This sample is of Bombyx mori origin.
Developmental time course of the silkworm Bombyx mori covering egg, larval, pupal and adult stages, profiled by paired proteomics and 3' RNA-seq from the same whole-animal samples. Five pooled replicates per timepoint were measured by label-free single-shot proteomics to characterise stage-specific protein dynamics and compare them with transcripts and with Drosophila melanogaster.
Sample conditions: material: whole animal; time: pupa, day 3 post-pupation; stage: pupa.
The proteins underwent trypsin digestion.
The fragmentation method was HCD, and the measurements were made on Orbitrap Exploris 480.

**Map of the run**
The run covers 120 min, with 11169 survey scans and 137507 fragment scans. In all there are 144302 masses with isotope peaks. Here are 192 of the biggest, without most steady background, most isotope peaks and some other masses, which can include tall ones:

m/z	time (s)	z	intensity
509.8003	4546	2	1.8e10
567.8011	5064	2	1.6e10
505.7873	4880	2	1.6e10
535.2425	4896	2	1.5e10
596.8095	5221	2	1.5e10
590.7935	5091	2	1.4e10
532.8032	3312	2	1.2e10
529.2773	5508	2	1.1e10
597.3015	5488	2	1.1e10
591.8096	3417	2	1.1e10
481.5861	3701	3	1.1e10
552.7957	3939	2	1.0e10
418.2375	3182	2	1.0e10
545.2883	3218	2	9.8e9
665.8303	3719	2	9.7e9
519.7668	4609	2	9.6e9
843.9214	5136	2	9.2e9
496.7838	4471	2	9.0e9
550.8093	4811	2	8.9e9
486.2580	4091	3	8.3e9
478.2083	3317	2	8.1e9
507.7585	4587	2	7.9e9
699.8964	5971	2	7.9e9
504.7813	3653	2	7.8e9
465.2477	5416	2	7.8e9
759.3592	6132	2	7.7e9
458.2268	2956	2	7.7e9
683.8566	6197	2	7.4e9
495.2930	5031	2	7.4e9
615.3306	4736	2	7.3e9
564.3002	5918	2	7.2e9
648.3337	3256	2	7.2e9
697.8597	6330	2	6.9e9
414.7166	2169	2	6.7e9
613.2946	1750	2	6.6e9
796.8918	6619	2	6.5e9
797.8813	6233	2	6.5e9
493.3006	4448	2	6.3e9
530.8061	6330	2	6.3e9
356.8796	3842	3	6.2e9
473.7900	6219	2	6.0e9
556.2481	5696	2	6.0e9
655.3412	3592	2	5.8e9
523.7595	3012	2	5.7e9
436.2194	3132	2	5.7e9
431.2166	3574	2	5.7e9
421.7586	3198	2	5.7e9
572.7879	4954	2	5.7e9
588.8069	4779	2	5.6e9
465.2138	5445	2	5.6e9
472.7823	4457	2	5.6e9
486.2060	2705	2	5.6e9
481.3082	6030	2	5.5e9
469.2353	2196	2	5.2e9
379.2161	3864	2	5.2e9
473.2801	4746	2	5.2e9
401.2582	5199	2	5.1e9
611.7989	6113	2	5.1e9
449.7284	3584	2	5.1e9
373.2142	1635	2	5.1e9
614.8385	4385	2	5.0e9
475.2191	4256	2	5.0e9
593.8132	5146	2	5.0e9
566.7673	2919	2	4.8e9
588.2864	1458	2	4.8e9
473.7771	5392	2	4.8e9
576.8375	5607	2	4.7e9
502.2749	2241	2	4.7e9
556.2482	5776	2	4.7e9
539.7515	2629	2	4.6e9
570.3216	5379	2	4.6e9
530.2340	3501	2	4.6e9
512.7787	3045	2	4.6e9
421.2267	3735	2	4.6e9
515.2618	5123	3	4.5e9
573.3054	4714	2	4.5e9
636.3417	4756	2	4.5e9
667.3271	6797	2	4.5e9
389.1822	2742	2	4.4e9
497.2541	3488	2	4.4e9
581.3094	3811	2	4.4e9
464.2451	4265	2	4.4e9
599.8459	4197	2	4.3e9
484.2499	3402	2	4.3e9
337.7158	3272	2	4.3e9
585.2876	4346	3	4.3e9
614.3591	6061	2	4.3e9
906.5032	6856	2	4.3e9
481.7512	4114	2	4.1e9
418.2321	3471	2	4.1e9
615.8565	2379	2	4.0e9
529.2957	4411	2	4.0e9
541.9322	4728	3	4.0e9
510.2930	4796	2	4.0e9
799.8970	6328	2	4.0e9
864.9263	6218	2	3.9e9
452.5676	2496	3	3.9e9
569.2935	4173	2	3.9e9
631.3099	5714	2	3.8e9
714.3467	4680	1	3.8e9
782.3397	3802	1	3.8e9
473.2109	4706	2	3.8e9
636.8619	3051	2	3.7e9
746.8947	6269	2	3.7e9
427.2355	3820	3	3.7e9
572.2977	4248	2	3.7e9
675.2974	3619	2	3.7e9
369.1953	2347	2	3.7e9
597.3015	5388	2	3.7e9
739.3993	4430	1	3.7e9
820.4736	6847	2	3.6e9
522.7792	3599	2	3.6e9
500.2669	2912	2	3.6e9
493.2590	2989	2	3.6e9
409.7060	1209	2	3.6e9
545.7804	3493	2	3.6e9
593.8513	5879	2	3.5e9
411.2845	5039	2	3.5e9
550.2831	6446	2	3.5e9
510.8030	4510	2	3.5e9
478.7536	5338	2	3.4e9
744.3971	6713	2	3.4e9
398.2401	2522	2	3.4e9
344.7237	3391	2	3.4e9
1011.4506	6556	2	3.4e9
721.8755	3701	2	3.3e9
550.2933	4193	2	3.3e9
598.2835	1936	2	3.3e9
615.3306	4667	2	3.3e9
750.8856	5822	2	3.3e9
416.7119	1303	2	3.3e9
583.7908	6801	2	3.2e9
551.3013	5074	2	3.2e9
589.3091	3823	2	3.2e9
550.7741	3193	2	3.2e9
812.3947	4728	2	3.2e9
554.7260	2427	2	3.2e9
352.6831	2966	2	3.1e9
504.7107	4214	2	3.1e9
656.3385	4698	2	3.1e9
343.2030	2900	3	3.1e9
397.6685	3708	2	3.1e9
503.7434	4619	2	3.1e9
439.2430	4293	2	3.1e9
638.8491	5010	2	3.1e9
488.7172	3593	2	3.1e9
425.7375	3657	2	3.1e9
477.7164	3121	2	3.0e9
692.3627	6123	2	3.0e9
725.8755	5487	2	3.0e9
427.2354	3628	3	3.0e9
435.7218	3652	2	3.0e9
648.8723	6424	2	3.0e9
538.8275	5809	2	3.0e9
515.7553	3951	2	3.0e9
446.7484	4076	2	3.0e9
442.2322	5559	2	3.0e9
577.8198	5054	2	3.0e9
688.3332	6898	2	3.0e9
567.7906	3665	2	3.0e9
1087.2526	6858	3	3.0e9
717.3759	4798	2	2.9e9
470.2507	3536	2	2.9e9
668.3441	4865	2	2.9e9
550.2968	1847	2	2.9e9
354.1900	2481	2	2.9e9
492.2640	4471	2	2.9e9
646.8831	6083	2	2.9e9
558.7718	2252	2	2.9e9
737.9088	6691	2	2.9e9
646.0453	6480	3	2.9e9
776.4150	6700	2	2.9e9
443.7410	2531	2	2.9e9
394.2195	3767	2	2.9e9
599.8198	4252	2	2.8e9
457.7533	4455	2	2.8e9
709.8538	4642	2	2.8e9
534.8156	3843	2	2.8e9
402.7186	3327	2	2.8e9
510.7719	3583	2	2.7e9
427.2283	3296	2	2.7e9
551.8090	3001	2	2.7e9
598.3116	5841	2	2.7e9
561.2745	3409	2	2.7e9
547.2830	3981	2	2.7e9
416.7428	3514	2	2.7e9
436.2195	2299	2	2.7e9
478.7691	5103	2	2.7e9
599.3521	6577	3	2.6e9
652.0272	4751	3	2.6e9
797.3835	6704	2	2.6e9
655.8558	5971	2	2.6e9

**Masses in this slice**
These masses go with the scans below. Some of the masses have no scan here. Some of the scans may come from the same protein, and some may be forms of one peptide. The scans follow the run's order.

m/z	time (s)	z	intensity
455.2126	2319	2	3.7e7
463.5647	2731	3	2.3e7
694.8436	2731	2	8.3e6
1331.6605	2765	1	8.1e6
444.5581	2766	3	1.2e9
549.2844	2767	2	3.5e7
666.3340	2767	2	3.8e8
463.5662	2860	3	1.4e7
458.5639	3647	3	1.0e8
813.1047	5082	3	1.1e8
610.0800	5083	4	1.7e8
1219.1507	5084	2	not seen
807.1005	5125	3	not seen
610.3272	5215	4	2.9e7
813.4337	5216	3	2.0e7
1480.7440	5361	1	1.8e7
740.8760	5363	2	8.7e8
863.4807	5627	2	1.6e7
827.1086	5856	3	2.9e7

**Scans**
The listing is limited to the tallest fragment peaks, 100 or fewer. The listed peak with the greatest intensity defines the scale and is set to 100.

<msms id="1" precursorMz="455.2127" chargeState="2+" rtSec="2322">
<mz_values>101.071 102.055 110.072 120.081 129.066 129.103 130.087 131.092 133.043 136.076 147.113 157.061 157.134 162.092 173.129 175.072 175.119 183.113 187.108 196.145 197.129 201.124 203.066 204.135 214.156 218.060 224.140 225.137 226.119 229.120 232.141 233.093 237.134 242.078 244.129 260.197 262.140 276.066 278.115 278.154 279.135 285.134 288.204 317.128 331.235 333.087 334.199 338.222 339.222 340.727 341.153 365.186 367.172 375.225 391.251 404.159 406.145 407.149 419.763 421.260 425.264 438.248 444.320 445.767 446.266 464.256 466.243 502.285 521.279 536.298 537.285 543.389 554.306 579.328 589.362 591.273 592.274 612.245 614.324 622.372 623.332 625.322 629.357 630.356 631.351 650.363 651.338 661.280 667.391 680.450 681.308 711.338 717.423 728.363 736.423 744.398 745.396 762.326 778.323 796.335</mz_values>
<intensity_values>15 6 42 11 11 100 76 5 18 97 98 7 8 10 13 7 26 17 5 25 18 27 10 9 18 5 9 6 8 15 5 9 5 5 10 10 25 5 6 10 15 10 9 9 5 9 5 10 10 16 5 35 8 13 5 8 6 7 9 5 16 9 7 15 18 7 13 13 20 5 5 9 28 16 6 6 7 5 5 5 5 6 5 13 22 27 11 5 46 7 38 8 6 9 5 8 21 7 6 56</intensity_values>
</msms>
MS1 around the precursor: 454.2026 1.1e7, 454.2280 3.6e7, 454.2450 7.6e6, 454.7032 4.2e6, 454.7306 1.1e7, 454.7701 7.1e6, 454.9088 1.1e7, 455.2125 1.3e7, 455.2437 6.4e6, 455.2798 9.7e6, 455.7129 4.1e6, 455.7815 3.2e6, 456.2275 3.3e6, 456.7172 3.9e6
Fragment ions:
* 129.10 = y1-H2O
* 130.09 = y1-NH3
* 131.09 = y1-NH3 isotope
* 133.04 = Imm-C(cam)
* 147.11 = y1
* 201.12 = a2
* 226.12 = internal-GVS-H2O
* 229.12 = b2
* 244.13 = internal-GVS
* 278.15 = y2
* 317.13 = internal-C[Carbamidomethyl]GV
* 333.09 = internal-DC[Carbamidomethyl]G
* 341.15 = y6²⁺
* 365.19 = y3
* 404.16 = internal-C[Carbamidomethyl]GVS
* 464.26 = y4
* 521.28 = y5
* 681.31 = y6
* 778.32 = y7-H2O
* 796.34 = y7
Interpretation: LDC[Carbamidomethyl]GVSMK 99%
From: Voltage-dependent anion-selective channel protein 3 (101739703, A0A8R2APP9)
Apparently also in the isolation window: AGTHVLAIK, 2+, precursor 455.28. Ions: b2 129.07, y2 260.20, y3 331.24, b4 367.17, y4 444.32, b5 466.24, y5 543.39, b6 579.33, b7 650.36, y6 680.45

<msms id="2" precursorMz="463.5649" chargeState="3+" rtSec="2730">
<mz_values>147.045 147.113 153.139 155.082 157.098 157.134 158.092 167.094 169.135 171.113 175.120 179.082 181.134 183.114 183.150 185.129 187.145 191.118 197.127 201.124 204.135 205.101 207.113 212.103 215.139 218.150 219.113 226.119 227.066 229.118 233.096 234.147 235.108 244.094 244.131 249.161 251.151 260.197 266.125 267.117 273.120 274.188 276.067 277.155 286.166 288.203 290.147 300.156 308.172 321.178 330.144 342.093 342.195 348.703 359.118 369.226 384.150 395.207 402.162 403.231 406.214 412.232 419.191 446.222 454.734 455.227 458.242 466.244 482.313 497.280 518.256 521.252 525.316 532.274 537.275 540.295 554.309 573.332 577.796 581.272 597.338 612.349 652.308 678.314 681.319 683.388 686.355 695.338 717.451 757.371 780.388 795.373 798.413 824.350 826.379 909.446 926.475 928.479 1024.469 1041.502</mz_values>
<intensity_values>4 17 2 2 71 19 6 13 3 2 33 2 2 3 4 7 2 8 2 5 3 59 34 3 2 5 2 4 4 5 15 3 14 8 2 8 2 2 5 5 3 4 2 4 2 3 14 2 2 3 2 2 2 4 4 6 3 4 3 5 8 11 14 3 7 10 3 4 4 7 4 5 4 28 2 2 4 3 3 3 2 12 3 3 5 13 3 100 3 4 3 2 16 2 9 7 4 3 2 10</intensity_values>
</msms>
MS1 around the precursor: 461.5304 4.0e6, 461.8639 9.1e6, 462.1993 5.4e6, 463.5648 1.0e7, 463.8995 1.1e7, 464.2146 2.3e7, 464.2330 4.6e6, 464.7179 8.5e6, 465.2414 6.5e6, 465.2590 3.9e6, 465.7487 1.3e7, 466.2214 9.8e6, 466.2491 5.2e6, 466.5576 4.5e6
Fragment ions:
* 147.11 = y1
* 201.12 = y2-NH3
* 207.11 = a2
* 218.15 = y2
* 235.11 = b2
* 300.16 = internal-ALD
* 342.20 = y6²⁺
* 359.12 = internal-DQD
* 395.21 = y3-NH3
* 402.16 = internal-QDAS
* 412.23 = y3
* 454.73 = y8-H2O²⁺
* 455.23 = y8-NH3²⁺
* 466.24 = internal-ASLH[Carbamidomethyl]
* 521.25 = y9²⁺
* 525.32 = y4
* 577.80 = y10²⁺
* 612.35 = y5
* 683.39 = y6
* 798.41 = y7
* 909.45 = y8-NH3
* 926.48 = y8
* 1024.47 = y9-NH3
* 1041.50 = y9
Interpretation: YALDQDASLH[Carbamidomethyl]AK 90%
From: Voltage-dependent anion-selective channel protein 3 (101739703, A0A8R2APP9)

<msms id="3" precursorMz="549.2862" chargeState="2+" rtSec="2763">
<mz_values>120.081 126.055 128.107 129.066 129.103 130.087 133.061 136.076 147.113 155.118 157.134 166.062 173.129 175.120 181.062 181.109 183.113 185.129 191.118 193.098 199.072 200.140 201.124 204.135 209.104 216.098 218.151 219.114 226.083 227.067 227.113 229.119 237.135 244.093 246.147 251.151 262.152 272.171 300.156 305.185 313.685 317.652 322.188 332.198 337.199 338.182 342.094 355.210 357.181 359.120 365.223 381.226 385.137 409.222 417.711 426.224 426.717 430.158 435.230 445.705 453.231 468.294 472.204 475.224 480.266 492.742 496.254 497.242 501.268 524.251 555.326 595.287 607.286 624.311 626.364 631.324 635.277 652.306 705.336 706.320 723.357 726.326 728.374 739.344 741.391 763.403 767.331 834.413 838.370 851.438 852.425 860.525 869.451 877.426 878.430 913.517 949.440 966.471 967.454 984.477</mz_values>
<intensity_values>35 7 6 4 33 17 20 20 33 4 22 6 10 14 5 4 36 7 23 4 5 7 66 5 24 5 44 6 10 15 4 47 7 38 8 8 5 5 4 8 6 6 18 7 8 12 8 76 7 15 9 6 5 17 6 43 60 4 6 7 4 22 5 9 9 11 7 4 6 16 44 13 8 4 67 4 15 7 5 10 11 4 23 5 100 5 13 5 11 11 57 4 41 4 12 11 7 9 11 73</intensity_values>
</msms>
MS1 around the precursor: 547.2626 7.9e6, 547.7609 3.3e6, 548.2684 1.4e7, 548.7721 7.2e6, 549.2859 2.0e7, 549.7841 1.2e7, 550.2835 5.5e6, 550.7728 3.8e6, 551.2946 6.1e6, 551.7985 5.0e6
Fragment ions:
* 129.10 = y1-H2O
* 130.09 = y1-NH3
* 147.11 = y1
* 181.11 = internal-HA-CO
* 200.14 = y2-H2O
* 201.12 = a2
* 209.10 = internal-HA
* 216.10 = internal-DQ-CO
* 218.15 = y2
* 229.12 = b2
* 244.09 = internal-DQ
* 251.15 = internal-LH
* 313.69 = y6²⁺
* 322.19 = internal-LHA
* 337.20 = y3-H2O
* 338.18 = y3-NH3
* 355.21 = y3
* 357.18 = b3
* 359.12 = internal-DQD
* 409.22 = internal-ASLH
* 426.22 = y8-H2O²⁺
* 426.72 = y8-NH3²⁺
* 430.16 = internal-DQDA
* 435.23 = y8²⁺
* 468.29 = y4
* 472.20 = b4
* 492.74 = y9²⁺
* 555.33 = y5
* 626.36 = y6
* 726.33 = b7-NH3
* 741.39 = y7
* 851.44 = y8-H2O
* 852.43 = y8-NH3
* 869.45 = y8
* 966.47 = y9-H2O
* 967.45 = y9-NH3
* 984.48 = y9
Interpretation: LDQDASLHAK 99%
From: Voltage-dependent anion-selective channel protein 3 (101739703, A0A8R2APP9)

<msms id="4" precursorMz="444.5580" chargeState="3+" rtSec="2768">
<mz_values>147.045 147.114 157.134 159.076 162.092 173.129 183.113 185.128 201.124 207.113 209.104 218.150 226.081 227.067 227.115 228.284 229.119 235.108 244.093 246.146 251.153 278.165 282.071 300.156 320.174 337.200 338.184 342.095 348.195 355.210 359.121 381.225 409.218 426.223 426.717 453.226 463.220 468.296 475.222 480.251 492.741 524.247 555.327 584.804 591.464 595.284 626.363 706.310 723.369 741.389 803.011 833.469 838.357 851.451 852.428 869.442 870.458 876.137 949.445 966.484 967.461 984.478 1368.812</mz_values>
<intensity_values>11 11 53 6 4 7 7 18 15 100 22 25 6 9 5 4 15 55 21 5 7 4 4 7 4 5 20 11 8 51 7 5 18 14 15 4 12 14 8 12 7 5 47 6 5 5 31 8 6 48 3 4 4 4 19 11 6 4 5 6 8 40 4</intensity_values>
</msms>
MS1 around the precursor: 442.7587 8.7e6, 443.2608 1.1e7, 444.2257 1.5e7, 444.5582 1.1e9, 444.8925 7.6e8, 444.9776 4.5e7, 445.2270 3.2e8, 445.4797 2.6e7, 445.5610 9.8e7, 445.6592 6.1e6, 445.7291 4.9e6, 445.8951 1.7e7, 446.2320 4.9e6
Against scan 2, this peptide measures about 57.02 Da lighter. The peaks in common include scan 2's b2, y1 and y2. Shifted by that mass: that scan's y3 to 355.21, y4 to 468.30, y5 to 555.33, y6 to 626.36, y7 to 741.39.
Fragment ions:
* 147.11 = y1
* 157.13 = internal-AL-CO
* 159.08 = internal-AS
* 185.13 = internal-AL
* 201.12 = y2-NH3
* 207.11 = a2
* 209.10 = internal-HA
* 218.15 = y2
* 229.12 = internal-LD
* 235.11 = b2
* 244.09 = internal-DQ
* 251.15 = internal-LH
* 278.17 = y5²⁺
* 300.16 = internal-ALD
* 337.20 = y3-H2O
* 338.18 = y3-NH3
* 348.20 = b3
* 355.21 = y3
* 359.12 = internal-DQD
* 409.22 = internal-ASLH
* 426.22 = y8-H2O²⁺
* 426.72 = y8-NH3²⁺
* 463.22 = b4
* 468.30 = y4
* 492.74 = y9²⁺
* 555.33 = y5
* 584.80 = y11²⁺
* 626.36 = y6
* 706.31 = b6
* 741.39 = y7
* 851.45 = y8-H2O
* 852.43 = y8-NH3
* 869.44 = y8
* 967.46 = y9-NH3
* 984.48 = y9
Interpretation: YALDQDASLHAK 99%
From: Voltage-dependent anion-selective channel protein 3 (101739703, A0A8R2APP9)

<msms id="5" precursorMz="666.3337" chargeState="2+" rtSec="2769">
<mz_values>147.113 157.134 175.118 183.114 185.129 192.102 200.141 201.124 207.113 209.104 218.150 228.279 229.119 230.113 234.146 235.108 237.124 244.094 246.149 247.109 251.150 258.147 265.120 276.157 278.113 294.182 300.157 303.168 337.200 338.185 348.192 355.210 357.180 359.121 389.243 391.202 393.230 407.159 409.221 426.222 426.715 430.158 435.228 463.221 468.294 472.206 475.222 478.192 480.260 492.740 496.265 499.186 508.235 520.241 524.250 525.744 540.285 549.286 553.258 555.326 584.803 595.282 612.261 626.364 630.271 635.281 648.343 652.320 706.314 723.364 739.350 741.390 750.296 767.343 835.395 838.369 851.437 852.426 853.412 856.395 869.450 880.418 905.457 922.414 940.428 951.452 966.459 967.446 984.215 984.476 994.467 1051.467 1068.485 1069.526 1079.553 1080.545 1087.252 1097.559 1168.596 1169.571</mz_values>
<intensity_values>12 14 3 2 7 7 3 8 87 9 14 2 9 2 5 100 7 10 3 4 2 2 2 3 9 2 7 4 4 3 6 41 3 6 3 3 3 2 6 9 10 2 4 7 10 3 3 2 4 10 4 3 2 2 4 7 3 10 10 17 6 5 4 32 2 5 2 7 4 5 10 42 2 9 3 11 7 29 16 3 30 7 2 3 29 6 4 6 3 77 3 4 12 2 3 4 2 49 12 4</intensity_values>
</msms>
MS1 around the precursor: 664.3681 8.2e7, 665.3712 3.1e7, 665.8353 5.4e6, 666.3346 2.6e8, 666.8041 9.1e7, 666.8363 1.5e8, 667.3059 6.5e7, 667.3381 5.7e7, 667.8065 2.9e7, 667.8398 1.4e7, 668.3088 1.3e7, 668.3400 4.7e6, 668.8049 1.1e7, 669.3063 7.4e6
The same neutral mass as scan 4, in a different charge state and at about the same time. Shared peaks include that scan's y4, y5, y6, y7, y8, y9, y9²⁺ and y11²⁺.
Fragment ions:
* 147.11 = y1
* 157.13 = internal-AL-CO
* 185.13 = internal-AL
* 200.14 = y2-H2O
* 201.12 = y2-NH3
* 207.11 = a2
* 209.10 = internal-HA
* 218.15 = y2
* 229.12 = internal-LD
* 235.11 = b2
* 244.09 = internal-DQ
* 251.15 = internal-LH
* 300.16 = internal-ALD
* 337.20 = y3-H2O
* 338.19 = y3-NH3
* 348.19 = b3
* 355.21 = y3
* 357.18 = internal-LDQ
* 359.12 = internal-DQD
* 409.22 = internal-ASLH
* 426.22 = y8-H2O²⁺
* 426.72 = y8-NH3²⁺
* 430.16 = internal-DQDA
* 435.23 = y8²⁺
* 463.22 = b4
* 468.29 = y4
* 472.21 = internal-LDQD
* 492.74 = y9²⁺
* 549.29 = y10²⁺
* 555.33 = y5
* 584.80 = y11²⁺
* 626.36 = y6
* 741.39 = y7
* 851.44 = y8-H2O
* 852.43 = y8-NH3
* 869.45 = y8
* 966.46 = y9-H2O
* 967.45 = y9-NH3
* 984.48 = y9
* 1079.55 = y10-H2O
* 1097.56 = y10
* 1168.60 = y11
Interpretation: YALDQDASLHAK 99%
From: Voltage-dependent anion-selective channel protein 3 (101739703, A0A8R2APP9)

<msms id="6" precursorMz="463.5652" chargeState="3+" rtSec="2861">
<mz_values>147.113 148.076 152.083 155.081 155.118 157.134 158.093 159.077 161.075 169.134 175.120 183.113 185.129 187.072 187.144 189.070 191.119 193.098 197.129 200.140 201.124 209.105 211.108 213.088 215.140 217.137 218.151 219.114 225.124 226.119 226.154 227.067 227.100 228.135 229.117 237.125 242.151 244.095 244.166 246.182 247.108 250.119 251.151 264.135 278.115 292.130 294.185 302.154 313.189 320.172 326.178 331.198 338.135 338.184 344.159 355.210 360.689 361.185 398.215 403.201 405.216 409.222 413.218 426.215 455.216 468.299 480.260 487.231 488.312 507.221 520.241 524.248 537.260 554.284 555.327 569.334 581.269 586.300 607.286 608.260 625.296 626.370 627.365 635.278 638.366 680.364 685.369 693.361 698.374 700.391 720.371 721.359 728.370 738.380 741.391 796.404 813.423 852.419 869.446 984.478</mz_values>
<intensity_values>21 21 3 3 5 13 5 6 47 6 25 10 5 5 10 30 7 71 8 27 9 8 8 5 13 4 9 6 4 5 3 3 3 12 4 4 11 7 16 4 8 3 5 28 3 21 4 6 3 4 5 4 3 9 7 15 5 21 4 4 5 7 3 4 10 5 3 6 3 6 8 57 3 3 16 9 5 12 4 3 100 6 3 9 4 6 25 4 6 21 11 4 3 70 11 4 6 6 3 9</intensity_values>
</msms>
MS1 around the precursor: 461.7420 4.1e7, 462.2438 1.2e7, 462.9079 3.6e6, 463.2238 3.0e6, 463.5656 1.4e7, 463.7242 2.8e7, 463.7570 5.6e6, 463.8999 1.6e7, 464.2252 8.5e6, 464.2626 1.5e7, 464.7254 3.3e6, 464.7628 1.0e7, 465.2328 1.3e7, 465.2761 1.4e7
Relative to scan 5, the neutral mass is about 57.02 Da heavier. Recurring here: that scan's y2, y3, y4, y5, y6, y7, y8 and y9. Moved by the same mass: that scan's b2 to 292.13, b3 to 405.22, b4 to 520.24.
Fragment ions:
* 147.11 = y1
* 193.10 = a1
* 200.14 = y2-H2O
* 201.12 = y2-NH3
* 218.15 = y2
* 264.14 = a2
* 292.13 = b2
* 338.18 = y3-NH3
* 355.21 = y3
* 405.22 = b3
* 409.22 = internal-ASLH
* 468.30 = y4
* 520.24 = b4
* 555.33 = y5
* 626.37 = y6
* 741.39 = y7
* 852.42 = y8-NH3
* 869.45 = y8
* 984.48 = y9
Interpretation: [Carbamidomethyl]-YALDQDASLHAK 70%; anything else 30%
From: Voltage-dependent anion-selective channel protein 3 (101739703, A0A8R2APP9), if the peptide is right

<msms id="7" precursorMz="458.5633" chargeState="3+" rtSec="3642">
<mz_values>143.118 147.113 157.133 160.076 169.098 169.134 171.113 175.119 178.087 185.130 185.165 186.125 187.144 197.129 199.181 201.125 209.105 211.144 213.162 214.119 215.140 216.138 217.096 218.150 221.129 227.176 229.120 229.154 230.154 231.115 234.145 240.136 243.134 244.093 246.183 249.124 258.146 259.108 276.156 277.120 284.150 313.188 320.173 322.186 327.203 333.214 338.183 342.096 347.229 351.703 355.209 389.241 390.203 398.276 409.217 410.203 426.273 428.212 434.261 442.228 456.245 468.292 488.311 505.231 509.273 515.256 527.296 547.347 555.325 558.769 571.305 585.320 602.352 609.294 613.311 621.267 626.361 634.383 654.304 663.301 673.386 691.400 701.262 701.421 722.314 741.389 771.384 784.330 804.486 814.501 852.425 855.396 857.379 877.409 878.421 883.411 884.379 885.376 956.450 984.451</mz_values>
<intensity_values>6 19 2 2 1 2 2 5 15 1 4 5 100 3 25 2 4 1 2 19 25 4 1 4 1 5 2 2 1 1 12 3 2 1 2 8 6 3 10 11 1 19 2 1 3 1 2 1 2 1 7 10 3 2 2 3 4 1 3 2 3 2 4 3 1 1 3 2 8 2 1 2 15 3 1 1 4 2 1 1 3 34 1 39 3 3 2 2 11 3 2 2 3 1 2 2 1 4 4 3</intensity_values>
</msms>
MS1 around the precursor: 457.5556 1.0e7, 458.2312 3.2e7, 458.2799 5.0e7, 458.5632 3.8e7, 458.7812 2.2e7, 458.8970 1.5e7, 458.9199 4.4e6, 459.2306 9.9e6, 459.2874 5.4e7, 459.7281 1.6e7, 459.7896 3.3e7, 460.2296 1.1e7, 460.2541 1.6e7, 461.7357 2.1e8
Against scan 5, the neutral mass is about 42.02 Da heavier. Recurring here: that scan's y1, y2, y3, y4, y5, y6 and y7. Moved by the same mass: that scan's b2 to 277.12, b3 to 390.20, b4 to 505.23.
Fragment ions:
* 147.11 = y1
* 178.09 = a1
* 201.13 = y2-NH3
* 218.15 = y2
* 249.12 = a2
* 259.11 = b2-H2O
* 277.12 = b2
* 338.18 = y3-NH3
* 355.21 = y3
* 390.20 = b3
* 468.29 = y4
* 505.23 = b4
* 555.33 = y5
* 626.36 = y6
* 741.39 = y7
* 852.43 = y8-NH3
Interpretation: [Acetyl]-YALDQDASLHAK 85%; anything else 15%
From: Voltage-dependent anion-selective channel protein 3 (101739703, A0A8R2APP9)

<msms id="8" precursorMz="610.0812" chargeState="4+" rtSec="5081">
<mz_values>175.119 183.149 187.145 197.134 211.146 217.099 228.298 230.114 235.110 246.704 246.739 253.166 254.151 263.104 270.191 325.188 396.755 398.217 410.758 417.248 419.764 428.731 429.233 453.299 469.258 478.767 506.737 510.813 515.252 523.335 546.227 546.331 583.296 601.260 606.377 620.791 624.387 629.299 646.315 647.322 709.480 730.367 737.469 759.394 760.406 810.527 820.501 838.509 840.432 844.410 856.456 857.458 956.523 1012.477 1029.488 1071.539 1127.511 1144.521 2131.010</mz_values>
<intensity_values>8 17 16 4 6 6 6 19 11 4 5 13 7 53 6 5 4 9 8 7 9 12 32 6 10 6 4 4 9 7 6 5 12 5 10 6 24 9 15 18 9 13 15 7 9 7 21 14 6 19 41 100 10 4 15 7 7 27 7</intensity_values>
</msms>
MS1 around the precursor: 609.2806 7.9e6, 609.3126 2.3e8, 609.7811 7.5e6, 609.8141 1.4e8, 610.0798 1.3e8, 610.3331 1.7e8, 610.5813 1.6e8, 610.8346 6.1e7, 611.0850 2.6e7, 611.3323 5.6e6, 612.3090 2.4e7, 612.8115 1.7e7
Fragment ions:
* 175.12 = b3-H2O²⁺
* 230.11 = internal-SAA
* 253.17 = b2-NH3
* 254.15 = internal-PGV
* 270.19 = b2
* 398.22 = y4
* 410.76 = b8-H2O²⁺
* 419.76 = b8²⁺
* 469.26 = y5
* 506.74 = y10-NH3²⁺
* 510.81 = b10-H2O²⁺
* 515.25 = y10²⁺
* 523.34 = b5
* 546.33 = b11-H2O²⁺
* 583.30 = y6
* 606.38 = b6-H2O
* 620.79 = y12-NH3²⁺
* 624.39 = b6
* 629.30 = y12²⁺
* 709.48 = a7
* 730.37 = y7
* 737.47 = b7
* 810.53 = a8
* 820.50 = b8-H2O
* 838.51 = b8
* 844.41 = y8
* 1012.48 = y10-NH3
* 1029.49 = y10
* 1144.52 = y11
Interpretation: LRPGVTLTLSAAIDGQNFNAGGHK 99%
From: Voltage-dependent anion-selective channel protein 3 (101739703, A0A8R2APP9)

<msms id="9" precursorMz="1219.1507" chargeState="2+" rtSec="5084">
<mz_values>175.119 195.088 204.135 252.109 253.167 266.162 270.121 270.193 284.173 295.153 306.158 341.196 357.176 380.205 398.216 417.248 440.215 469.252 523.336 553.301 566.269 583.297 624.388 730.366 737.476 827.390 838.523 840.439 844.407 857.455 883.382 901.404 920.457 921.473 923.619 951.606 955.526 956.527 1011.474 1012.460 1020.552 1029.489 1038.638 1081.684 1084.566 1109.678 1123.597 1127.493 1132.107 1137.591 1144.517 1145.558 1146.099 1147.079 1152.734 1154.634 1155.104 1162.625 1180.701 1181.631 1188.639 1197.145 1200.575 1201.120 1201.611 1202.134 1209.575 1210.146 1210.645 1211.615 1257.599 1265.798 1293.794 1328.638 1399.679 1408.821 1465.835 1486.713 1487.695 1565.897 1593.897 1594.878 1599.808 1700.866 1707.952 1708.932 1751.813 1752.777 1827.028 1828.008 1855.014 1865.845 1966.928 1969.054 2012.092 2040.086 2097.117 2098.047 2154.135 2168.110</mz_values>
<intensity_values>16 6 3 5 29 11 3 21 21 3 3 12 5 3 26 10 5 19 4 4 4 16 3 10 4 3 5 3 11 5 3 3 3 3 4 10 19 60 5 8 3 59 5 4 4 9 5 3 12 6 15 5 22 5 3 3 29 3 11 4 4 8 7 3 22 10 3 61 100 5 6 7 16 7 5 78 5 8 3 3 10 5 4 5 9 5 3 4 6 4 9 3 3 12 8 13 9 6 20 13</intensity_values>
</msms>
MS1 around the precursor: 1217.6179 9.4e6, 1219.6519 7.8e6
The same neutral mass as scan 8, in a different charge state and at about the same time. Shared peaks include scan 8's b8, y4, y5, y6, y7, y8, y10 and y11.
Fragment ions:
* 195.09 = internal-GH
* 252.11 = internal-GGH
* 253.17 = b2-NH3
* 266.16 = y2-H2O
* 270.19 = b2
* 284.17 = y2
* 341.20 = y3
* 357.18 = internal-AIDG
* 380.21 = y4-H2O
* 398.22 = y4
* 469.25 = y5
* 523.34 = b5
* 566.27 = y6-NH3
* 583.30 = y6
* 624.39 = b6
* 730.37 = y7
* 737.48 = b7
* 827.39 = y8-NH3
* 838.52 = b8
* 844.41 = y8
* 951.61 = b9
* 1012.46 = y10-NH3
* 1020.55 = b20²⁺
* 1029.49 = y10
* 1038.64 = b10
* 1084.57 = y22²⁺
* 1109.68 = b11
* 1127.49 = y11-NH3
* 1137.59 = b23-NH3²⁺
* 1144.52 = y11
* 1146.10 = b23²⁺
* 1162.63 = y23²⁺
* 1180.70 = b12
* 1210.15 = prec-H2O²⁺
* 1210.65 = prec-NH3²⁺
* 1257.60 = y12
* 1265.80 = a13
* 1293.79 = b13
* 1328.64 = y13
* 1399.68 = y14
* 1408.82 = b14
* 1465.84 = b15
* 1486.71 = y15
* 1565.90 = a16
* 1593.90 = b16
* 1599.81 = y16
* 1700.87 = y17
* 1707.95 = b17
* 1827.03 = a18
* 1855.01 = b18
* 1969.05 = b19
* 2012.09 = a20
* 2040.09 = b20
* 2097.12 = b21
* 2154.14 = b22
* 2168.11 = y22
Interpretation: LRPGVTLTLSAAIDGQNFNAGGHK 99%
From: Voltage-dependent anion-selective channel protein 3 (101739703, A0A8R2APP9)

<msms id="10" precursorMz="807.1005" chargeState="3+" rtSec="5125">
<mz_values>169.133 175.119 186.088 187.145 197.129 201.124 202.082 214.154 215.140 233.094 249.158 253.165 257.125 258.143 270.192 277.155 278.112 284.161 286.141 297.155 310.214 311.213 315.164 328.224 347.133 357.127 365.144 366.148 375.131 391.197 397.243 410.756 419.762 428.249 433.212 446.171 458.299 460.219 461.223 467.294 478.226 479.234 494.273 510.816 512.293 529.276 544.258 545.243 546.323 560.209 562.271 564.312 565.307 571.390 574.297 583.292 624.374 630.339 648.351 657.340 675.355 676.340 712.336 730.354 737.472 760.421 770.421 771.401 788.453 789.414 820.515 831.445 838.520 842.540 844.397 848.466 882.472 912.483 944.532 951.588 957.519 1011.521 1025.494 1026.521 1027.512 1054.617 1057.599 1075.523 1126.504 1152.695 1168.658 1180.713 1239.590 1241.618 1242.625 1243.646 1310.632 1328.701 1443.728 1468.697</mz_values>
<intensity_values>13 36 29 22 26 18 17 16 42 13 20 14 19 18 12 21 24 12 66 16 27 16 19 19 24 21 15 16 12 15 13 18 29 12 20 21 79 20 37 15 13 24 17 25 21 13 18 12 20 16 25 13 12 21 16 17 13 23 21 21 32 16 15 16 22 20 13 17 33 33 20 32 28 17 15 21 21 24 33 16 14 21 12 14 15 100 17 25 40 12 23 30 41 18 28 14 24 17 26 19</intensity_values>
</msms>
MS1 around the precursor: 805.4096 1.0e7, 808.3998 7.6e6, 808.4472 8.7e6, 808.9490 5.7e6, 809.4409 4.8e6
Fragment ions:
* 175.12 = b3-H2O²⁺
* 186.09 = internal-AGG
* 253.17 = b2-NH3
* 258.14 = internal-GVT
* 270.19 = b2
* 310.21 = internal-LTL-H2O
* 328.22 = internal-LTL
* 410.76 = b8-H2O²⁺
* 419.76 = b8²⁺
* 467.29 = b9-H2O²⁺
* 478.23 = y9-NH3²⁺
* 510.82 = b10-H2O²⁺
* 546.32 = b11-H2O²⁺
* 583.29 = y6
* 624.37 = b6
* 730.35 = y7
* 737.47 = b7
* 788.45 = b16²⁺
* 820.52 = b8-H2O
* 838.52 = b8
* 844.40 = y8
* 951.59 = b9
* 1126.50 = y11
* 1180.71 = b12
* 1239.59 = y12
* 1310.63 = y13
* 1468.70 = y15
Interpretation: LRPGVTLTLSAAID[Dehydrated]GQNFNAGGHK 40%; anything else 60%
From: Voltage-dependent anion-selective channel protein 3 (101739703, A0A8R2APP9), if the peptide is right

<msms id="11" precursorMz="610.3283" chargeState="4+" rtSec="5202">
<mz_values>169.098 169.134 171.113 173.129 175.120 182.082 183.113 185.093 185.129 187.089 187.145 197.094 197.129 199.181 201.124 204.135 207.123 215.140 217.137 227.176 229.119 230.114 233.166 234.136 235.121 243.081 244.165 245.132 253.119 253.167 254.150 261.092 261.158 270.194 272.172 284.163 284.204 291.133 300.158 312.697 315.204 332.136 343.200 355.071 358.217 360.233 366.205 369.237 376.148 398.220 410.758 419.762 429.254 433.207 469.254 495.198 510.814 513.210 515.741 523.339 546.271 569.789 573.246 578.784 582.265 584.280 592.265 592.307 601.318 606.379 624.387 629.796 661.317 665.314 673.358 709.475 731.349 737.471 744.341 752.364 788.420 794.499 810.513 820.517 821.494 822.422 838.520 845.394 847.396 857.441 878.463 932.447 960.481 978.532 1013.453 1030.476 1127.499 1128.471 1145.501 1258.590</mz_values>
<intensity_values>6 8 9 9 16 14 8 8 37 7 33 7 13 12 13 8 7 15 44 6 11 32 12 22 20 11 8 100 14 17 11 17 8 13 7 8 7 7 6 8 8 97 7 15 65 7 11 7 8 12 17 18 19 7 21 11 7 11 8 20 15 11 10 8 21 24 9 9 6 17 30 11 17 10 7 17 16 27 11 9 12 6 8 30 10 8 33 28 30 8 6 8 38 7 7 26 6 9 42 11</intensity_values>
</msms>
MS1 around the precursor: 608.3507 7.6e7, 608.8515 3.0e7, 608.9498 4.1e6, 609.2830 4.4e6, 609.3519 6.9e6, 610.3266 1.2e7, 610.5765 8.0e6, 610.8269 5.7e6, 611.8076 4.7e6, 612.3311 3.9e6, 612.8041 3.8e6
Relative to scan 8, this peptide measures about 0.99 Da heavier. Shared peaks include that scan's b2, b5, b6, b7, b8, b8²⁺, y4 and y5. Shifted by that mass, divided by the ion's charge: that scan's y6 to 584.28, y7 to 731.35, y8 to 845.39, y10 to 1030.48, y10²⁺ to 515.74.
Fragment ions:
* 175.12 = b3-H2O²⁺
* 230.11 = internal-SAA
* 253.17 = b2-NH3
* 254.15 = internal-PGV
* 270.19 = b2
* 300.16 = internal-AID
* 312.70 = b6²⁺
* 343.20 = internal-LSAA
* 360.23 = b7-H2O²⁺
* 369.24 = b7²⁺
* 398.22 = y4
* 410.76 = b8-H2O²⁺
* 419.76 = b8²⁺
* 469.25 = y5
* 510.81 = b10-H2O²⁺
* 515.74 = y10²⁺
* 523.34 = b5
* 584.28 = y6
* 606.38 = b6-H2O
* 624.39 = b6
* 629.80 = y12²⁺
* 665.31 = y13²⁺
* 709.48 = a7
* 731.35 = y7
* 737.47 = b7
* 744.34 = y15²⁺
* 820.52 = b8-H2O
* 821.49 = b8-NH3
* 838.52 = b8
* 845.39 = y8
* 1013.45 = y10-NH3
* 1030.48 = y10
* 1127.50 = y11-H2O
* 1128.47 = y11-NH3
* 1145.50 = y11
* 1258.59 = y12
Interpretation: LRPGVTLTLSAAIDGQNFN[Deamidated]AGGHK 98%
From: Voltage-dependent anion-selective channel protein 3 (101739703, A0A8R2APP9)

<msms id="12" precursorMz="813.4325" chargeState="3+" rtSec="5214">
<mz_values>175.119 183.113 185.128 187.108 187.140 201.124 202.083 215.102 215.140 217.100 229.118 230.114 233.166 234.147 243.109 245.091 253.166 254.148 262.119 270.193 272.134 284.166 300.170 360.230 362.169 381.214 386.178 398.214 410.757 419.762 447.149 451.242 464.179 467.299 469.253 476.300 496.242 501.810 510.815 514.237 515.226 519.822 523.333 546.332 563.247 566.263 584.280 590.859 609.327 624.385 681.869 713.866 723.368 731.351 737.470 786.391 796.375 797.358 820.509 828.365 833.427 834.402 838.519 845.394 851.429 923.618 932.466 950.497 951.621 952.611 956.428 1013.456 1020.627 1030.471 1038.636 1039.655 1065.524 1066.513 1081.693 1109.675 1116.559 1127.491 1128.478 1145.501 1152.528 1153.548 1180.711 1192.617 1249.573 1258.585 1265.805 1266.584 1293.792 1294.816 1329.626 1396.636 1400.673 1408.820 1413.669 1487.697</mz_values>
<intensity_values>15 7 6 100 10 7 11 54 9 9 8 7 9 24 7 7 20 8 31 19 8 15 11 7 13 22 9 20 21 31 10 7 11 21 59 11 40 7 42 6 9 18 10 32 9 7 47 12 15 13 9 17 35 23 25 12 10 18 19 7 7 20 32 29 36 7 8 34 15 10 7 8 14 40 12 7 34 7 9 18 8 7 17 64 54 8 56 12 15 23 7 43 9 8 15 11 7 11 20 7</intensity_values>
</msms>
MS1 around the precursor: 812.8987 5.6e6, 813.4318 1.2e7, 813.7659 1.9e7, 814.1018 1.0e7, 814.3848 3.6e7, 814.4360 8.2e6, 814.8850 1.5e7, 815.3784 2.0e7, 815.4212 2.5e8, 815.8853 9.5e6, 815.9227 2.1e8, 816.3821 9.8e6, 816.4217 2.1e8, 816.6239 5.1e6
Same neutral mass as scan 11, in a different charge state and at about the same time. Recurring here: that scan's y4, y5, y6, y7, y8, y10, y11 and y12.
Fragment ions:
* 175.12 = b3-H2O²⁺
* 183.11 = internal-VT-H2O
* 185.13 = internal-AI
* 201.12 = internal-VT
* 215.14 = internal-TL
* 229.12 = internal-ID
* 230.11 = internal-SAA
* 243.11 = internal-QN
* 253.17 = b2-NH3
* 262.12 = internal-NF
* 270.19 = b2
* 360.23 = b7-H2O²⁺
* 398.21 = y4
* 410.76 = b8-H2O²⁺
* 419.76 = b8²⁺
* 467.30 = b9-H2O²⁺
* 469.25 = y5
* 476.30 = b9²⁺
* 510.82 = b10-H2O²⁺
* 519.82 = b10²⁺
* 523.33 = b5
* 546.33 = b11-H2O²⁺
* 584.28 = y6
* 590.86 = b12²⁺
* 624.39 = b6
* 731.35 = y7
* 737.47 = b7
* 820.51 = b8-H2O
* 828.37 = y8-NH3
* 838.52 = b8
* 845.39 = y8
* 956.43 = y9-NH3
* 1013.46 = y10-NH3
* 1020.63 = b10-H2O
* 1030.47 = y10
* 1038.64 = b10
* 1109.68 = b11
* 1127.49 = y11-H2O
* 1128.48 = y11-NH3
* 1145.50 = y11
* 1180.71 = b12
* 1258.59 = y12
* 1265.81 = a13
* 1293.79 = b13
* 1329.63 = y13
* 1400.67 = y14
* 1408.82 = b14
* 1487.70 = y15
Interpretation: LRPGVTLTLSAAIDGQNFN[Deamidated]AGGHK 99%
From: Voltage-dependent anion-selective channel protein 3 (101739703, A0A8R2APP9)

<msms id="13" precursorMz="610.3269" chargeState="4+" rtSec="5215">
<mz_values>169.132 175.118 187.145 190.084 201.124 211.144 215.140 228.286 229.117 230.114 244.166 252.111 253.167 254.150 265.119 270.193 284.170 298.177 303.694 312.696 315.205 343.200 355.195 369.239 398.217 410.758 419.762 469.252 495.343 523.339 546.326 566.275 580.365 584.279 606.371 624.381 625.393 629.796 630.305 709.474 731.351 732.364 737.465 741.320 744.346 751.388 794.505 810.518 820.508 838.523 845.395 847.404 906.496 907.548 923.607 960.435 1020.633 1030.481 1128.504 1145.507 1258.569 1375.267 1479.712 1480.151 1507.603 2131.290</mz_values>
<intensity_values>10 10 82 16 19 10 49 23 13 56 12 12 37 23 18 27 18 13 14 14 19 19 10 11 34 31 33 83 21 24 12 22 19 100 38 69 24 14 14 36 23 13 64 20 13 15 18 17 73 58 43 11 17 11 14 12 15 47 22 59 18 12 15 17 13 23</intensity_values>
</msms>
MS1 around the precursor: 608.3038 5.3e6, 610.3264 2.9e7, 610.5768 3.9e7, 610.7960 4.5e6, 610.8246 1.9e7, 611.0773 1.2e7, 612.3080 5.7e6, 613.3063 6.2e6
Same neutral mass as scan 12, at another charge and at about the same time. Shared peaks include that scan's y4, y5, y6, y7, y8, y10, y11 and y12.
Fragment ions:
* 175.12 = b3-H2O²⁺
* 187.15 = internal-TL-CO
* 201.12 = internal-VT
* 215.14 = internal-TL
* 229.12 = internal-ID
* 230.11 = internal-SAA
* 252.11 = internal-GGH
* 253.17 = b2-NH3
* 254.15 = internal-PGV
* 270.19 = b2
* 284.17 = y2
* 303.69 = b6-H2O²⁺
* 312.70 = b6²⁺
* 343.20 = internal-LSAA
* 369.24 = b7²⁺
* 398.22 = y4
* 410.76 = b8-H2O²⁺
* 419.76 = b8²⁺
* 469.25 = y5
* 495.34 = a5
* 523.34 = b5
* 546.33 = b11-H2O²⁺
* 584.28 = y6
* 606.37 = b6-H2O
* 624.38 = b6
* 629.80 = y12²⁺
* 709.47 = a7
* 731.35 = y7
* 737.47 = b7
* 744.35 = y15²⁺
* 810.52 = a8
* 820.51 = b8-H2O
* 838.52 = b8
* 845.40 = y8
* 1020.63 = b10-H2O
* 1030.48 = y10
* 1145.51 = y11
* 1258.57 = y12
Interpretation: LRPGVTLTLSAAIDGQNFN[Deamidated]AGGHK 99%
From: Voltage-dependent anion-selective channel protein 3 (101739703, A0A8R2APP9)

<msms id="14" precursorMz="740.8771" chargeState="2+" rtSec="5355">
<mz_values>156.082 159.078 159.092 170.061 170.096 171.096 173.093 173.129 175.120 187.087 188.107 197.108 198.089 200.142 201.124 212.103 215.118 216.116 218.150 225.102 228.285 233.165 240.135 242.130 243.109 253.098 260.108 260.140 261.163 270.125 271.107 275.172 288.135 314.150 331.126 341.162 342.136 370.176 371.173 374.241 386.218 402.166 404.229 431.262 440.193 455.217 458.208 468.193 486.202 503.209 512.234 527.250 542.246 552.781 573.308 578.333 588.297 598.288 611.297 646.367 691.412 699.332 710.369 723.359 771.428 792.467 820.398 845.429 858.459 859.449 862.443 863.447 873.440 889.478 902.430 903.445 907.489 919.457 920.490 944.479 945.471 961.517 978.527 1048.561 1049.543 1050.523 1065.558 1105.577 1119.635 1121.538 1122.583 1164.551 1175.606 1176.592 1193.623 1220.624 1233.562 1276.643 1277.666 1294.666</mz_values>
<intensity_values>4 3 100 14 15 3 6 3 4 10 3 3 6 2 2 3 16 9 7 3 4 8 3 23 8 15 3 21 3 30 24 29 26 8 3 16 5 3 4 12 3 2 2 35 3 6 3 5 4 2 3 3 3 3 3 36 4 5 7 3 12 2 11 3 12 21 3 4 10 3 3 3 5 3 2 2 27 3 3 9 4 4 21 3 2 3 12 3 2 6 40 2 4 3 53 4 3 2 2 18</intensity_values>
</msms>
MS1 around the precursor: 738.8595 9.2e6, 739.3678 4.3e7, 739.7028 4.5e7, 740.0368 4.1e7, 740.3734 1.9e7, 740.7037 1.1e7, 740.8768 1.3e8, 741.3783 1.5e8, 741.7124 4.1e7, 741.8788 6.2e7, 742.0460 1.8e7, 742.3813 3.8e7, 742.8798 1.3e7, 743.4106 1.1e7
Fragment ions:
* 159.08 = internal-SA
* 159.09 = Imm-W
* 173.09 = internal-TA
* 200.14 = y2-H2O
* 201.12 = y2-NH3
* 218.15 = y2
* 233.17 = internal-LF-CO
* 260.14 = a2
* 261.16 = internal-LF
* 270.13 = b2-H2O
* 275.17 = y3
* 288.14 = b2
* 331.13 = internal-GSAD
* 341.16 = b3-H2O
* 374.24 = y4
* 431.26 = y5
* 578.33 = y6
* 691.41 = y7
* 792.47 = y8
* 889.48 = y9-H2O
* 907.49 = y9
* 978.53 = y10
* 1065.56 = y11
* 1122.58 = y12
* 1175.61 = y13-H2O
* 1176.59 = y13-NH3
* 1193.62 = y13
* 1294.67 = y14
Interpretation: WTAGSADTLFGVGAK 99%
From: Voltage-dependent anion-selective channel protein 3 (101739703, A0A8R2APP9)

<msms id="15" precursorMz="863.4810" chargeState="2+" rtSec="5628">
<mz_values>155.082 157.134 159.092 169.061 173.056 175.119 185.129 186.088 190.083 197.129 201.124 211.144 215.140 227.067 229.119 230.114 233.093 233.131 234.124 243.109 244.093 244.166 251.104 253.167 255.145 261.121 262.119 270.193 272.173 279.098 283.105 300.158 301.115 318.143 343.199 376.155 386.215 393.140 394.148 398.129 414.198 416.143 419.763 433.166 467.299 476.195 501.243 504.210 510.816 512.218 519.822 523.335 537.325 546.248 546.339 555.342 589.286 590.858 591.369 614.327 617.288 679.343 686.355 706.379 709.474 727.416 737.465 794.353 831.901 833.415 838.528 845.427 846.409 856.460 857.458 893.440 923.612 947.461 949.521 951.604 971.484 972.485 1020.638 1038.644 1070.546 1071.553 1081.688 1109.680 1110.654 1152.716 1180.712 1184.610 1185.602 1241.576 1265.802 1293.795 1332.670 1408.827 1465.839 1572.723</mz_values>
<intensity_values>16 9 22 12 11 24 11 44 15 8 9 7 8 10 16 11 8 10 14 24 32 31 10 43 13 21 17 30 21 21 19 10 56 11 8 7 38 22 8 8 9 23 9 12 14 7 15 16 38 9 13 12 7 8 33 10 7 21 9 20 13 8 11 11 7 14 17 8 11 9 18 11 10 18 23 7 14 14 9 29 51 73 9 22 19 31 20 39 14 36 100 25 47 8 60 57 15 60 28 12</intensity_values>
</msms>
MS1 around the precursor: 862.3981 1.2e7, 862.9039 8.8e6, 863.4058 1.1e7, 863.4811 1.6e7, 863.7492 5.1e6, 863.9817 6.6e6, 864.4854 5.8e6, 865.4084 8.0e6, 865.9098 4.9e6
Against scan 9, this peptide measures about 711.34 Da lighter. Recurring here: that scan's b8, b9, b10, b11, b12, b13, b14 and b15. Shifted by that mass: that scan's y10 to 318.14 (y3 here), y12 to 546.25 (y5 here), y13 to 617.29 (y6 here).
Fragment ions:
* 155.08 = internal-PG
* 157.13 = internal-AI-CO
* 173.06 = internal-DG
* 185.13 = internal-AI
* 186.09 = internal-GQ
* 197.13 = internal-TL-H2O
* 201.12 = internal-VT
* 215.14 = internal-TL
* 229.12 = internal-ID
* 230.11 = internal-SAA
* 243.11 = y2-H2O
* 244.09 = y2-NH3
* 253.17 = b2-NH3
* 261.12 = y2
* 270.19 = b2
* 300.16 = internal-AID
* 301.12 = y3-NH3
* 318.14 = y3
* 343.20 = internal-LSAA
* 414.20 = internal-IDGQ
* 416.14 = y4-NH3
* 419.76 = b8²⁺
* 433.17 = y4
* 467.30 = b9-H2O²⁺
* 510.82 = b10-H2O²⁺
* 519.82 = b10²⁺
* 523.34 = b5
* 546.25 = y5
* 546.34 = b11-H2O²⁺
* 555.34 = b11²⁺
* 590.86 = b12²⁺
* 617.29 = y6
* 709.47 = a7
* 737.47 = b7
* 838.53 = b8
* 923.61 = a9
* 951.60 = b9
* 971.48 = y10-H2O
* 1020.64 = b10-H2O
* 1038.64 = b10
* 1109.68 = b11
* 1152.72 = a12
* 1180.71 = b12
* 1185.60 = y12-H2O
* 1265.80 = a13
* 1293.80 = b13
* 1408.83 = b14
* 1465.84 = b15
Interpretation: LRPGVTLTLSAAIDGQN 99%
From: Voltage-dependent anion-selective channel protein 3 (101739703, A0A8R2APP9)

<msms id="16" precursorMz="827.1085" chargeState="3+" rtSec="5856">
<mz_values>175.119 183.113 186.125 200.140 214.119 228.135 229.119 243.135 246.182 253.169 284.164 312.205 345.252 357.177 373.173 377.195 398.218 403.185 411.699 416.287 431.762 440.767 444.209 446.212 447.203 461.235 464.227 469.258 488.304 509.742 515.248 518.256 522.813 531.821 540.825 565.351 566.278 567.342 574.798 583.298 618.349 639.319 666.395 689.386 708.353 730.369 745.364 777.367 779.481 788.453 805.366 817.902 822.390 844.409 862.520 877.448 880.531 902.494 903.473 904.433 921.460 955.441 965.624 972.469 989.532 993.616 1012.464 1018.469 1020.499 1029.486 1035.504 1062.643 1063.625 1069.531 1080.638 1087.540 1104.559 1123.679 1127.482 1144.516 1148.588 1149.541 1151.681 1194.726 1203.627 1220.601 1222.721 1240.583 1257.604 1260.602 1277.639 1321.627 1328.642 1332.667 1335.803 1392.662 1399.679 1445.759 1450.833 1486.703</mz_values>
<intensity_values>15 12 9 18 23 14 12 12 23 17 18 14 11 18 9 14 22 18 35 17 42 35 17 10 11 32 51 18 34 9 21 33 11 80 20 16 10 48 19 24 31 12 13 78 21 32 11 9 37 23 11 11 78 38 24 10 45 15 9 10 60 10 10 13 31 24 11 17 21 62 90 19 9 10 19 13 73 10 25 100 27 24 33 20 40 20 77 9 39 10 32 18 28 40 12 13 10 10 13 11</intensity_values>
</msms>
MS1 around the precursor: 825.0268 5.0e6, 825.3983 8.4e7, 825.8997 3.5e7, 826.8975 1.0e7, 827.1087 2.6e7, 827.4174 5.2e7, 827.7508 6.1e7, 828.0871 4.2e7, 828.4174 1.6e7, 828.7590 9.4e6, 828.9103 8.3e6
Relative to scan 8, this peptide measures about 42.01 Da heavier. The peaks in common include scan 8's y4, y5, y6, y7, y8, y10, y10²⁺ and y11. Shifted by that mass: that scan's b2 to 312.21, b5 to 565.35, b6 to 666.40, b7 to 779.48, b8 to 880.53.
Fragment ions:
* 229.12 = internal-ID
* 312.21 = b2
* 357.18 = y7-NH3²⁺
* 398.22 = y4
* 431.76 = b8-H2O²⁺
* 440.77 = b8²⁺
* 447.20 = internal-GQNF
* 469.26 = y5
* 488.30 = b9-H2O²⁺
* 515.25 = y10²⁺
* 531.82 = b10-H2O²⁺
* 540.83 = b10²⁺
* 565.35 = b5
* 566.28 = y6-NH3
* 567.34 = b11-H2O²⁺
* 583.30 = y6
* 666.40 = b6
* 730.37 = y7
* 779.48 = b7
* 844.41 = y8
* 862.52 = b8-H2O
* 880.53 = b8
* 955.44 = y9-NH3
* 965.62 = a9
* 972.47 = y9
* 993.62 = b9
* 1012.46 = y10-NH3
* 1029.49 = y10
* 1062.64 = b10-H2O
* 1063.63 = b10-NH3
* 1080.64 = b10
* 1127.48 = y11-NH3
* 1144.52 = y11
* 1151.68 = b11
* 1194.73 = a12
* 1222.72 = b12
* 1240.58 = y12-NH3
* 1257.60 = y12
* 1328.64 = y13
* 1335.80 = b13
* 1399.68 = y14
* 1450.83 = b14
* 1486.70 = y15
Interpretation: [Acetyl]-LRPGVTLTLSAAIDGQNFNAGGHK 60%; anything else 40%
From: Voltage-dependent anion-selective channel protein 3 (101739703, A0A8R2APP9), if the peptide is right

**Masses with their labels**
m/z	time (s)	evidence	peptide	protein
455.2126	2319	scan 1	LDC[Carbamidomethyl]GVSMK	Voltage-dependent anion-selective channel protein 3 (A0A8R2APP9)
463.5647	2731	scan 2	YALDQDASLH[Carbamidomethyl]AK	Voltage-dependent anion-selective channel protein 3 (A0A8R2APP9)
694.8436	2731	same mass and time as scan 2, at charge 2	YALDQDASLH[Carbamidomethyl]AK	Voltage-dependent anion-selective channel protein 3 (A0A8R2APP9)
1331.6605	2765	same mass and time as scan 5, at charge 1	YALDQDASLHAK	Voltage-dependent anion-selective channel protein 3 (A0A8R2APP9)
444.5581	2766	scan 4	YALDQDASLHAK	Voltage-dependent anion-selective channel protein 3 (A0A8R2APP9)
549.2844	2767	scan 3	LDQDASLHAK	Voltage-dependent anion-selective channel protein 3 (A0A8R2APP9)
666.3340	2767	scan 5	YALDQDASLHAK	Voltage-dependent anion-selective channel protein 3 (A0A8R2APP9)
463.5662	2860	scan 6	[Carbamidomethyl]-YALDQDASLHAK (uncertain)	Voltage-dependent anion-selective channel protein 3 (A0A8R2APP9), if the peptide is right
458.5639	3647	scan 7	[Acetyl]-YALDQDASLHAK	Voltage-dependent anion-selective channel protein 3 (A0A8R2APP9)
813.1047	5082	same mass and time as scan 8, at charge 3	LRPGVTLTLSAAIDGQNFNAGGHK	Voltage-dependent anion-selective channel protein 3 (A0A8R2APP9)
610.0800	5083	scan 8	LRPGVTLTLSAAIDGQNFNAGGHK	Voltage-dependent anion-selective channel protein 3 (A0A8R2APP9)
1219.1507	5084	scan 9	LRPGVTLTLSAAIDGQNFNAGGHK	Voltage-dependent anion-selective channel protein 3 (A0A8R2APP9)
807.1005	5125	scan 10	LRPGVTLTLSAAID[Dehydrated]GQNFNAGGHK (only a guess)	Voltage-dependent anion-selective channel protein 3 (A0A8R2APP9), if the peptide is right
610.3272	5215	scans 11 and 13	LRPGVTLTLSAAIDGQNFN[Deamidated]AGGHK	Voltage-dependent anion-selective channel protein 3 (A0A8R2APP9)
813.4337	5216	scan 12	LRPGVTLTLSAAIDGQNFN[Deamidated]AGGHK	Voltage-dependent anion-selective channel protein 3 (A0A8R2APP9)
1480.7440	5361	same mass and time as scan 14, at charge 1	WTAGSADTLFGVGAK	Voltage-dependent anion-selective channel protein 3 (A0A8R2APP9)
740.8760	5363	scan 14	WTAGSADTLFGVGAK	Voltage-dependent anion-selective channel protein 3 (A0A8R2APP9)
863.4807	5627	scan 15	LRPGVTLTLSAAIDGQN	Voltage-dependent anion-selective channel protein 3 (A0A8R2APP9)
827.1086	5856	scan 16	[Acetyl]-LRPGVTLTLSAAIDGQNFNAGGHK (uncertain)	Voltage-dependent anion-selective channel protein 3 (A0A8R2APP9), if the peptide is right

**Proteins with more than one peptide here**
- Scans 1, 2, 3, 4, 5, 7, 8, 9, 11, 12, 13, 14 and 15: 6 peptides of Voltage-dependent anion-selective channel protein 3 (101739703, A0A8R2APP9). These scans cover residues 285-319 and 334-357 of its 366 residues. Scans 6, 10 and 16 may belong here too.